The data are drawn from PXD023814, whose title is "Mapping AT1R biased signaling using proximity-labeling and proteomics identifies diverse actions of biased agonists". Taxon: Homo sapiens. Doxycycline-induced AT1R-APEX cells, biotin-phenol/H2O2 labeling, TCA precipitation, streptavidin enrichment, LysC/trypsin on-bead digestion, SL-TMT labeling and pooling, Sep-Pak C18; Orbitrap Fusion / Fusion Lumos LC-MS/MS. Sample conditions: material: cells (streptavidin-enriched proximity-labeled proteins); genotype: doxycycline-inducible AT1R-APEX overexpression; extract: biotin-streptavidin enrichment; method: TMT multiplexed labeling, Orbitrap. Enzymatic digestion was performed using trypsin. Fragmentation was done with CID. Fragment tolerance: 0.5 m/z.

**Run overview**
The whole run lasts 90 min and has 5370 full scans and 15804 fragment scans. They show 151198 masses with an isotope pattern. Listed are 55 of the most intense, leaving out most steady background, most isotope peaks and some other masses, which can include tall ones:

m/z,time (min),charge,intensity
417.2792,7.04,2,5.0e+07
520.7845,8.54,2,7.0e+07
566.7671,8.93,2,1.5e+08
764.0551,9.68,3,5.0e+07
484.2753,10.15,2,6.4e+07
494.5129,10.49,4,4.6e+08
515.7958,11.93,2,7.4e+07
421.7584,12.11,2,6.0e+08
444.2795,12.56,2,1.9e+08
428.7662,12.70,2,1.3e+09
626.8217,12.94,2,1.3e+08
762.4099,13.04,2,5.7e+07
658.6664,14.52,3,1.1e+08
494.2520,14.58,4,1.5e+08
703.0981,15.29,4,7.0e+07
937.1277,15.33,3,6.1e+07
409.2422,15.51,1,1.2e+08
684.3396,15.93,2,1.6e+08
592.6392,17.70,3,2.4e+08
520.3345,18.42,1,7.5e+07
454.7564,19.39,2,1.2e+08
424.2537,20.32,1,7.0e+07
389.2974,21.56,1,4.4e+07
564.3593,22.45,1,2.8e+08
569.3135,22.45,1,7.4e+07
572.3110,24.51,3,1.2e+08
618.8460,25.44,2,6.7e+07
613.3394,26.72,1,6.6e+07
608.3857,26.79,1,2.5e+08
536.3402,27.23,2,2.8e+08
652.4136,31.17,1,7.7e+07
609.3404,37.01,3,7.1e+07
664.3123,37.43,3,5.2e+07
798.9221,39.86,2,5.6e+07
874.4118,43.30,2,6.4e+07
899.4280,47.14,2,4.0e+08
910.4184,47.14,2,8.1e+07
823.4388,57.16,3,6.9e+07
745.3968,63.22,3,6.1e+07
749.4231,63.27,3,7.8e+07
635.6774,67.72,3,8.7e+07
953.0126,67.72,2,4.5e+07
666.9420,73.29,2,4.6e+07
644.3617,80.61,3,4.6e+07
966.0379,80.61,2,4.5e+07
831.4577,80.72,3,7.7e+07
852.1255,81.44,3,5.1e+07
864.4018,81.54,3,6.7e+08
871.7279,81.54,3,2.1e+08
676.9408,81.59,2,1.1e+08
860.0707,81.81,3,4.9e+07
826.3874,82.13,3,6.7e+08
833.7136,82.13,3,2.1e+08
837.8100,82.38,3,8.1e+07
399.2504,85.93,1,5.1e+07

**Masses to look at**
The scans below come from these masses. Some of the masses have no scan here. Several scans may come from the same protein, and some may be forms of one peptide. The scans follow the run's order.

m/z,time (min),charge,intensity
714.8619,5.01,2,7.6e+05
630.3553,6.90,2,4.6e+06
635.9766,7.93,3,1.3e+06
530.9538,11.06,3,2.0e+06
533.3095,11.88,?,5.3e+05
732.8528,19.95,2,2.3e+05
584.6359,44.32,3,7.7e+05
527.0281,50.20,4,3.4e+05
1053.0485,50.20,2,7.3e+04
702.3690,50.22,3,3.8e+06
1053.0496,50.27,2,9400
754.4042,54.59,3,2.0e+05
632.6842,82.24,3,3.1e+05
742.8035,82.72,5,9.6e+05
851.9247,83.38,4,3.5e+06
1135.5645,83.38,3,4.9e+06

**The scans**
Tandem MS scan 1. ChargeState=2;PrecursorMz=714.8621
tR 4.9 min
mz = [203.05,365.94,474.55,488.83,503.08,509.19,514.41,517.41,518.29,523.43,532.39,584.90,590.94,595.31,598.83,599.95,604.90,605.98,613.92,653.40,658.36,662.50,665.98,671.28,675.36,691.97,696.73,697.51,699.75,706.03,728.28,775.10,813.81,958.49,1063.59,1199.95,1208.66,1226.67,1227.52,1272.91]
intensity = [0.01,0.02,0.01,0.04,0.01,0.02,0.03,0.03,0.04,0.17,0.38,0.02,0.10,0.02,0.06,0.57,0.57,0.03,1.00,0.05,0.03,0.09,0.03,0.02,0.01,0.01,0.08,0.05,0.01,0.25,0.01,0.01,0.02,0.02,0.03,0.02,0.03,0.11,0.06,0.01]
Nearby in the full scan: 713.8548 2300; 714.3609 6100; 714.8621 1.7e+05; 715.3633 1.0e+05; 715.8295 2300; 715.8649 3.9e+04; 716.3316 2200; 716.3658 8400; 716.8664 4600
Annotation: -
First choice: unknown

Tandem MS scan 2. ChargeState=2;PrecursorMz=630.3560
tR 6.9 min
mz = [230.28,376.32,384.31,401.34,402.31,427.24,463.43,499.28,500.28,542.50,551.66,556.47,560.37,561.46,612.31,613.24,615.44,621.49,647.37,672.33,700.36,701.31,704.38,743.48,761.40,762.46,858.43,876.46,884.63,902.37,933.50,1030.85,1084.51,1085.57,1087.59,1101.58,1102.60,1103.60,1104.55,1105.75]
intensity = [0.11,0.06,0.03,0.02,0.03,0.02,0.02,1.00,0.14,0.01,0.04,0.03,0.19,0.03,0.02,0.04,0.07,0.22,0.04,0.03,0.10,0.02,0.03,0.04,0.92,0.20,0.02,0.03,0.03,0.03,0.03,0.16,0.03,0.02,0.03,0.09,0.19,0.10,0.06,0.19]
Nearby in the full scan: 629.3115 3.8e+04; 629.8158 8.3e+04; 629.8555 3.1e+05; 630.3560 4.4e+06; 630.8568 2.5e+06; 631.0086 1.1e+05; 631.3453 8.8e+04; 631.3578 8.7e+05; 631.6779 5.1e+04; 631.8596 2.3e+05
Annotation: -
First choice: no confident match

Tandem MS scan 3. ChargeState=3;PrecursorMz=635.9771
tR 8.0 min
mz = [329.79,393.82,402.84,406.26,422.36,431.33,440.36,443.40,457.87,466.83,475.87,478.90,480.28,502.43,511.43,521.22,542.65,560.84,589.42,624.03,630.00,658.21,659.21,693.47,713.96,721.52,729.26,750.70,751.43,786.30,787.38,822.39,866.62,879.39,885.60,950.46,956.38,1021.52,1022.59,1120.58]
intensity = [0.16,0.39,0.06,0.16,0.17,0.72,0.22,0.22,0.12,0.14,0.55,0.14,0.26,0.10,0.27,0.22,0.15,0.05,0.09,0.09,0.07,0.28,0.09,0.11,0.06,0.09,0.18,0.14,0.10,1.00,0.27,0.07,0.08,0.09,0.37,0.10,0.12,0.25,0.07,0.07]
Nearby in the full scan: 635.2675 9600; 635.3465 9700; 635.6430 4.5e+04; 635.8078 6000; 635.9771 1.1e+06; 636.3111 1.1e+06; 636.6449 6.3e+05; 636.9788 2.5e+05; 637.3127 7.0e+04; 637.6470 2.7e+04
Annotation:
| m/z | ion |
|---|---|
| 406.26 | y3+ +AC(+57.02)R |
| 521.22 | y4+ +D |
| 658.21 | y5+ +H |
| 329.79 | y5++ |
| 729.26 | y6+ +A |
| 786.30 | y7+ +G |
| 393.82 | y7++ |
| 885.60 | y8+ +V |
| 443.40 | y8++ |
| 956.38 | y9+ +A |
| 478.90 | y9++ |
| 542.65 | y11++ +GA |
| 713.96 | y15++ |
| 480.28 | b2+ +(+229.16)-SY |
| 721.52 | b5+ +PGS |
| 822.39 | b6+ +T |
| 879.39 | b7+ +G |
| 440.36 | b7++ |
| 950.46 | b8+ +A |
| 475.87 | b8++ |
| 1021.52 | b9+ +A |
| 511.43 | b9++ |
| 1120.58 | b10+ +V |
| 560.84 | b10++ |
| 589.42 | b11++ +G |
| 750.70 | b14++ +AHD |
| 866.62 | b16++ +AC(+57.02) |
| 466.83 | b8-H2O++ |
| 502.43 | b9-H2O++ |
| 693.47 | b13++ or a5+ |
| 630.00 | precursor-H2O+++ |
| 659.21 | y5+ isotope |
| 787.38 | y7+ isotope |
| 1022.59 | b9+ isotope |
First choice: (+229.16)-SYPGSTGAAVGAHDAC(+57.02)R (99%)
Source protein: Afadin (AFDN, P55196)

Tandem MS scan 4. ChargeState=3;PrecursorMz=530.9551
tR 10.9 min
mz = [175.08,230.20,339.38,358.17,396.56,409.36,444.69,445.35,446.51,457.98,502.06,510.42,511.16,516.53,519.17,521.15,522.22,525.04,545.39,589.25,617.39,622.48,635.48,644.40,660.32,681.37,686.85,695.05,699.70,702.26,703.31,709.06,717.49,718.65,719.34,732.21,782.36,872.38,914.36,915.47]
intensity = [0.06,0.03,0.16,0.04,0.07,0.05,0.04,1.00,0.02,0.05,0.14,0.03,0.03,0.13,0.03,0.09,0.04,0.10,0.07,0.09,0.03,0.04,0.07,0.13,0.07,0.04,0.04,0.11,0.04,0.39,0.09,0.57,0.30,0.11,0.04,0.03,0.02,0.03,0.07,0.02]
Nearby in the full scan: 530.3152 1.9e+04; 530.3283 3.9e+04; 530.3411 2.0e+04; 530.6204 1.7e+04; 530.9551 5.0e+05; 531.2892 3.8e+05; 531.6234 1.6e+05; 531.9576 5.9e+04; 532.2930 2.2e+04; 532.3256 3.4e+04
Annotation:
| m/z | ion |
|---|---|
| 175.08 | y1+ +R |
| 589.25 | y5+ |
| 702.26 | y6+ +I |
| 409.36 | y7++ +D |
| 914.36 | y8+ +P |
| 617.39 | y10++ +YR |
| 358.17 | b1+ +(+229.16)-Q |
| 521.15 | b2+ +Y |
| 339.38 | b3++ +R |
| 445.35 | b5++ +PD |
| 545.39 | b7++ +IS |
| 644.40 | b9++ +PT |
| 709.06 | b10++ +E |
| 660.32 | b3-NH3+ |
| 872.38 | b5-NH3+ |
| 502.06 | y4+ or b6++ |
| 525.04 | precursor-H2O+++ |
| 522.22 | b2+ isotope |
| 703.31 | y6+ isotope |
| 915.47 | y8+ isotope |
First choice: (+229.16)-QYRPDISPTER (99%)
Source protein: Afadin (AFDN, P55196)

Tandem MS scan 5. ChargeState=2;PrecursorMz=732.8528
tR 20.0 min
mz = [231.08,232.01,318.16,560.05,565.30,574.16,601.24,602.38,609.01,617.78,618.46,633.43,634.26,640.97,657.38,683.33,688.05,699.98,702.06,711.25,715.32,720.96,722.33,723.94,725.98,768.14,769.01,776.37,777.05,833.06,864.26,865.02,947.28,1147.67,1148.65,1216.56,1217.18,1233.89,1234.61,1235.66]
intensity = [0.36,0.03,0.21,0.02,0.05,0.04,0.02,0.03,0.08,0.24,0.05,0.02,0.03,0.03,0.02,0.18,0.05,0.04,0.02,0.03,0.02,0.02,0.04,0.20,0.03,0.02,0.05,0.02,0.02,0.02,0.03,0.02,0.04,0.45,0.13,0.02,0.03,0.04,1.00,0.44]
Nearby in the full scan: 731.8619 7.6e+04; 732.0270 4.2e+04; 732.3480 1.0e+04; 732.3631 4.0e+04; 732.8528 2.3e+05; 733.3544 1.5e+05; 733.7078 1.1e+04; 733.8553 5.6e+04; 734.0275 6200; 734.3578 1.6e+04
Annotation:
| m/z | ion |
|---|---|
| 231.08 | y2+ +PD |
| 318.16 | y3+ +S |
| 633.43 | y6+ +DSL |
| 864.26 | y9+ +SSG |
| 601.24 | b3+ +(+229.16)-EEL |
| 947.28 | b7+ |
| 1147.67 | b9+ +SL |
| 1234.61 | b10+ +S |
| 1216.56 | b10-H2O+ |
| 723.94 | precursor-H2O++ |
| 1148.65 | b9+ isotope |
| 1235.66 | b10+ isotope |
First choice: (+229.16)-EELSSGDSLSPD (99%)
Source protein: Afadin (AFDN, P55196)

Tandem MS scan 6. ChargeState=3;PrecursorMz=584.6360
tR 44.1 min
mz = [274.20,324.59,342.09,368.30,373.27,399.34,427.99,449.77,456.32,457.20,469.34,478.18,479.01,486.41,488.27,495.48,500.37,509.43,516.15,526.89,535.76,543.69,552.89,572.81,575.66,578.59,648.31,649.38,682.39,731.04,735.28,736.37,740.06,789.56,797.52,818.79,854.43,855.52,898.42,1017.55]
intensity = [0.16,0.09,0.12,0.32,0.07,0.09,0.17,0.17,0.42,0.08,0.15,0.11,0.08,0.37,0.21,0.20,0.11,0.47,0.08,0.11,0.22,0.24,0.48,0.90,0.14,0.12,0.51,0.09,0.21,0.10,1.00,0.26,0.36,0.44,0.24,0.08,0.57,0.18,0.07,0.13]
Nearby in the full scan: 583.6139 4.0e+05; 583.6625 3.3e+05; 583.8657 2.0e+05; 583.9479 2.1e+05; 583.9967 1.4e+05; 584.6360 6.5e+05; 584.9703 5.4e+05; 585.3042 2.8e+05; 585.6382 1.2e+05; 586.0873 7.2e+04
Annotation:
| m/z | ion |
|---|---|
| 274.20 | y2+ +VR |
| 373.27 | y3+ +V |
| 488.27 | y4+ +D |
| 648.31 | y5+ +C(+57.02) |
| 324.59 | y5++ |
| 735.28 | y6+ +S |
| 368.30 | y6++ |
| 898.42 | y7+ +Y |
| 449.77 | y7++ |
| 478.18 | y8++ +G |
| 535.76 | y9++ +D |
| 456.32 | b2+ +(+229.16)-LL |
| 682.39 | b4+ +PE |
| 797.52 | b5+ +D |
| 399.34 | b5++ |
| 854.43 | b6+ +G |
| 427.99 | b6++ |
| 1017.55 | b7+ +Y |
| 509.43 | b7++ |
| 552.89 | b8++ +S |
| 740.06 | b11++ +C(+57.02)DV |
| 789.56 | b12++ +V |
| 469.34 | y8-H2O++ |
| 526.89 | y9-H2O++ |
| 500.37 | b7-H2O++ |
| 731.04 | b11-H2O++ |
| 578.59 | precursor-H2O+++ |
| 457.20 | b2+ isotope |
| 649.38 | y5+ isotope |
| 736.37 | y6+ isotope |
| 855.52 | b6+ isotope |
First choice: (+229.16)-LLPEDGYSC(+57.02)DVVR (99%)
Source protein: Afadin (AFDN, P55196)

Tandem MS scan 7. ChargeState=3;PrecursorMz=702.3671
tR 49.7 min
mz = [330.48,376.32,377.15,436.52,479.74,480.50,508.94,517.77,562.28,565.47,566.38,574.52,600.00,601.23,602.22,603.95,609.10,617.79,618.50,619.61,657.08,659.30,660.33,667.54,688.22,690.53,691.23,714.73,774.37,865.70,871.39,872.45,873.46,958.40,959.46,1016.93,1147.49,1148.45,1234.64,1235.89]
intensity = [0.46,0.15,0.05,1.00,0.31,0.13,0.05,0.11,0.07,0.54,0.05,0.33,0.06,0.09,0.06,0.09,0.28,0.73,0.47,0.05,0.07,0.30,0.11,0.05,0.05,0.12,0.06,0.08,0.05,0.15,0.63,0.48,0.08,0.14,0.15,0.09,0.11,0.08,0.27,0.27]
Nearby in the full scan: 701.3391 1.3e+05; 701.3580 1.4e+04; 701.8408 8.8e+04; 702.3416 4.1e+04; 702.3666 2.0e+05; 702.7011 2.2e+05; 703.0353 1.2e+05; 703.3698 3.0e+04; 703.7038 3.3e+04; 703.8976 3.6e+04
Relative to scan 5, this peptide measures about 640.39 Da heavier. Shared peaks include that scan's b3+, b9+ and b10+. Moved by the same mass: scan 5's y2+ to 871.39 (y5+ here), y3+ to 958.40 (y6+ here).
Annotation:
| m/z | ion |
|---|---|
| 376.32 | y1+ +K(+229.16) |
| 562.28 | y2+ +W |
| 659.30 | y3+ +P |
| 774.37 | y4+ +D |
| 871.39 | y5+ +P |
| 958.40 | y6+ +S |
| 479.74 | y6++ |
| 601.23 | b3+ +(+229.16)-EEL |
| 688.22 | b4+ +S |
| 517.77 | b8++ |
| 1147.49 | b9+ +L |
| 574.52 | b9++ |
| 1234.64 | b10+ +S |
| 617.79 | b10++ |
| 565.47 | b9-H2O++ |
| 714.73 | b12-H2O++ |
| 377.15 | y1+ isotope |
| 1148.45 | b9+ isotope |
First choice: (+229.16)-EELSSGDSLSPDPWK(+229.16) (99%)
Source protein: Afadin (AFDN, P55196)

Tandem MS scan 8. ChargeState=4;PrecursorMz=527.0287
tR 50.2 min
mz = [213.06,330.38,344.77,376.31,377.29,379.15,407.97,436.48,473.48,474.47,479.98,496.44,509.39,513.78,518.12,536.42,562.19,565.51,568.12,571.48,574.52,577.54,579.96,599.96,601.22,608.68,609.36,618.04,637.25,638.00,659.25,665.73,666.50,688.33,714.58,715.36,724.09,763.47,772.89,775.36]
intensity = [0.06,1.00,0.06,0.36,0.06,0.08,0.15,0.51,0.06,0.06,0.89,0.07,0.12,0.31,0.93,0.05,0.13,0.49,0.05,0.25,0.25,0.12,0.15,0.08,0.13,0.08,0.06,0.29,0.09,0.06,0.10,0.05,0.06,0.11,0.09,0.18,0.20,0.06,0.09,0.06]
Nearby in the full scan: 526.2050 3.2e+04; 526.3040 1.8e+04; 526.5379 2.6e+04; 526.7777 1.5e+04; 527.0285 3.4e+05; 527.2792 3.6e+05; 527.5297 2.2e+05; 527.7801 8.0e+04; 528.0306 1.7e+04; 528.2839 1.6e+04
The same neutral mass as scan 7, at another charge. Recurring here: scan 7's b4+, b8++, b9++, b10++, y1+, y2+, y3+ and y6++.
Annotation:
| m/z | ion |
|---|---|
| 376.31 | y1+ +K(+229.16) |
| 562.19 | y2+ +W |
| 659.25 | y3+ +P |
| 330.38 | y3++ |
| 436.48 | y5++ +PD |
| 479.98 | y6++ +S |
| 536.42 | y7++ +L |
| 579.96 | y8++ +S |
| 637.25 | y9++ +D |
| 665.73 | y10++ +G |
| 601.22 | b3+ +(+229.16)-EEL |
| 688.33 | b4+ +S |
| 775.36 | b5+ +S |
| 518.12 | b8++ +GDS |
| 574.52 | b9++ +L |
| 618.04 | b10++ +S |
| 724.09 | b12++ +PD |
| 565.51 | b9-H2O++ |
| 608.68 | b10-H2O++ |
| 763.47 | b13-H2O++ |
| 377.29 | y1+ isotope |
First choice: (+229.16)-EELSSGDSLSPDPWK(+229.16) (99%)
Source protein: Afadin (AFDN, P55196)

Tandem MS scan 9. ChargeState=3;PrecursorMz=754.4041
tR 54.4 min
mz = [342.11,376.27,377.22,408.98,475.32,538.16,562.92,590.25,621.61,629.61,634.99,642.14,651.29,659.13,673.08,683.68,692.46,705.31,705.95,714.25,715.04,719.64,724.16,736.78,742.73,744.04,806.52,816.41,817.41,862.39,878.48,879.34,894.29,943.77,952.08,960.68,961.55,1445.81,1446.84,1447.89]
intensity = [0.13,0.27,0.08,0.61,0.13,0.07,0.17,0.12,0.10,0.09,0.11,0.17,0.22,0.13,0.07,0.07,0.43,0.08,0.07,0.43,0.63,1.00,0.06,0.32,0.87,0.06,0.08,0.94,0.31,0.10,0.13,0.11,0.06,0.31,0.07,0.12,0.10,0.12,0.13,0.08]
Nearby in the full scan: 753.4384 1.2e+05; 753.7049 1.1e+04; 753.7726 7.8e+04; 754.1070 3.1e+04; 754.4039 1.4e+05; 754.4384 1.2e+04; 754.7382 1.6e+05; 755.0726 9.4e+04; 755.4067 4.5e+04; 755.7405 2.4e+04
Annotation:
| m/z | ion |
|---|---|
| 376.27 | y1+ +K(+229.16) |
| 475.32 | y2+ +V |
| 590.25 | y3+ +D |
| 816.41 | y5+ +PE |
| 408.98 | y5++ |
| 642.14 | y9++ |
| 692.46 | y10++ +T |
| 862.39 | y13++ +INI |
| 960.68 | y15++ +PV |
| 342.11 | b3+ +QNV |
| 538.16 | b5+ +PV |
| 651.29 | b6+ +I |
| 878.48 | b8+ +NI |
| 629.61 | b11++ +TYD |
| 673.08 | b12++ +S |
| 1445.81 | b13+ +T |
| 894.29 | b16++ +PED |
| 943.77 | b17++ +V |
| 562.92 | b10-H2O++ |
| 714.25 | b13-H2O++ |
| 377.22 | y1+ isotope |
| 817.41 | y5+ isotope |
| 1446.84 | b13+ isotope |
First choice: QNVPVINITYDSTPEDVK(+229.16) (99%)
Source protein: Epidermal growth factor receptor kinase substrate 8 (EPS8, Q12929)

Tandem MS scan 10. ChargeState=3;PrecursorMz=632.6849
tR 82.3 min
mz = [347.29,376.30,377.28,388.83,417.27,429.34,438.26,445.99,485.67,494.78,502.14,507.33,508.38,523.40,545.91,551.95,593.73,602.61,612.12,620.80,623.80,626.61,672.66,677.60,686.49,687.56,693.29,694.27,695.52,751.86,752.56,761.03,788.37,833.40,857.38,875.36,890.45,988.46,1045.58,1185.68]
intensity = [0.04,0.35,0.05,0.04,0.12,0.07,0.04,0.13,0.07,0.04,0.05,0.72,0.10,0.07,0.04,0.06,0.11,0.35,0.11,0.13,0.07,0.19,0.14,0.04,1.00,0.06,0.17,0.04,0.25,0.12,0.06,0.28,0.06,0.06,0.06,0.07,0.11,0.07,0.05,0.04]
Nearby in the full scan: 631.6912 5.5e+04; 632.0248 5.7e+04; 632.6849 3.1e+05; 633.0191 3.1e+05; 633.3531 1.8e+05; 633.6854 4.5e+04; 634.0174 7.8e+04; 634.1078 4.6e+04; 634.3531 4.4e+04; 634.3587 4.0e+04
Annotation:
| m/z | ion |
|---|---|
| 376.30 | y1+ +K(+229.16) |
| 507.33 | y2+ +M |
| 693.29 | y3+ +W |
| 347.29 | y3++ |
| 620.80 | y9++ |
| 788.37 | b4+ |
| 875.36 | b5+ +S |
| 988.46 | b6+ +L |
| 494.78 | b6++ |
| 1045.58 | b7+ +G |
| 523.40 | b7++ |
| 551.95 | b8++ +G |
| 602.61 | b9++ +T |
| 695.52 | b10++ +W |
| 833.40 | y5-H2O+ |
| 890.45 | y6-H2O+ |
| 545.91 | y8-H2O++ |
| 857.38 | b5-H2O+ |
| 485.67 | b6-H2O++ |
| 686.49 | b10-H2O++ |
| 751.86 | b11-H2O++ |
| 445.99 | y6-H2O++ or y6-NH3++ |
| 593.73 | b9-H2O++ or b9-NH3++ |
| 761.03 | b11++ or y11-H2O++ |
| 626.61 | precursor-H2O+++ |
| 377.28 | y1+ isotope |
| 508.38 | y2+ isotope |
| 694.27 | y3+ isotope |
First choice: (+229.16)-QLWMSLGGTWMK(+229.16) (99%)
Source protein: Epidermal growth factor receptor kinase substrate 8 (EPS8, Q12929)

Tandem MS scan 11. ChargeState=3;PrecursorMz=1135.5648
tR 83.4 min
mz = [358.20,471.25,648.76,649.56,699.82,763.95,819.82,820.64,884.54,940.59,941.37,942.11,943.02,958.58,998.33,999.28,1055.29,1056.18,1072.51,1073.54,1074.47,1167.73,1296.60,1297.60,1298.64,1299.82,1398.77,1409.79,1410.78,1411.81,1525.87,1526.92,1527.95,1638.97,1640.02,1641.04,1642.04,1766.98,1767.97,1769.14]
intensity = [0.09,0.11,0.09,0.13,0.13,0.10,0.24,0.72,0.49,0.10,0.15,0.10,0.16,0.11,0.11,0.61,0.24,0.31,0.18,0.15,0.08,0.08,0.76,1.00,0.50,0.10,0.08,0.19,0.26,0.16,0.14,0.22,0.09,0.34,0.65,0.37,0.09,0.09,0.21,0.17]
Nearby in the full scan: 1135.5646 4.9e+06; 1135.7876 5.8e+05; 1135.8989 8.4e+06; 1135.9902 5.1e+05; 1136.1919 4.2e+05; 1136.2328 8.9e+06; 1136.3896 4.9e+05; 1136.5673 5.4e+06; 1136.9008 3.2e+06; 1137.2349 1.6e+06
Annotation:
| m/z | ion |
|---|---|
| 1296.60 | y11+ |
| 1409.79 | y12+ +L |
| 1766.98 | y15+ +PFL |
| 1072.51 | b7+ |
| 1525.87 | b11+ |
| 1638.97 | b12+ +L |
| 942.11 | b14++ +PF |
| 1055.29 | b16++ +LL |
| 471.25 | y4-NH3+ |
| 648.76 | y11++ or y5+ |
| 940.59 | y16++ or b6-NH3+ |
| 1073.54 | b7+ isotope |
First choice: (+229.16)-EVQLEEDPDLQLPFLLPEDGYSC(+57.02)DVVR (90%)
Source protein: Afadin (AFDN, P55196)

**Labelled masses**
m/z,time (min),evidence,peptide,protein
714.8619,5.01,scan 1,unassigned,-
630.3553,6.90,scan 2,unassigned,-
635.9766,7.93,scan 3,(+229.16)-SYPGSTGAAVGAHDAC(+57.02)R,AFDN
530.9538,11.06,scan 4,(+229.16)-QYRPDISPTER,AFDN
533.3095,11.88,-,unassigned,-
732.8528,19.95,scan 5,(+229.16)-EELSSGDSLSPD,AFDN
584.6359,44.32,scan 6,(+229.16)-LLPEDGYSC(+57.02)DVVR,AFDN
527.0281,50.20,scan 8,(+229.16)-EELSSGDSLSPDPWK(+229.16),AFDN
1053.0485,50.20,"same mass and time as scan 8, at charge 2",(+229.16)-EELSSGDSLSPDPWK(+229.16),AFDN
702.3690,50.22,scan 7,(+229.16)-EELSSGDSLSPDPWK(+229.16),AFDN
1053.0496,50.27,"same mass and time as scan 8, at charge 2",(+229.16)-EELSSGDSLSPDPWK(+229.16),AFDN
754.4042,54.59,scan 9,QNVPVINITYDSTPEDVK(+229.16),EPS8
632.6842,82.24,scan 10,(+229.16)-QLWMSLGGTWMK(+229.16),EPS8
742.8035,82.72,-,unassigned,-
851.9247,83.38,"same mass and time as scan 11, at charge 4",(+229.16)-EVQLEEDPDLQLPFLLPEDGYSC(+57.02)DVVR,AFDN
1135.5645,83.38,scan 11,(+229.16)-EVQLEEDPDLQLPFLLPEDGYSC(+57.02)DVVR,AFDN

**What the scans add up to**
- Scans 3, 4, 5, 6, 7, 8 and 11: 6 peptides of Afadin (AFDN, P55196). These scans cover residues 649-659, 920-946, 1503-1517 and 1749-1765 of its 1824 residues.
- Scans 9 and 10: 2 peptides of Epidermal growth factor receptor kinase substrate 8 (EPS8, Q12929). These scans cover residues 404-415 and 714-731 of its 822 residues.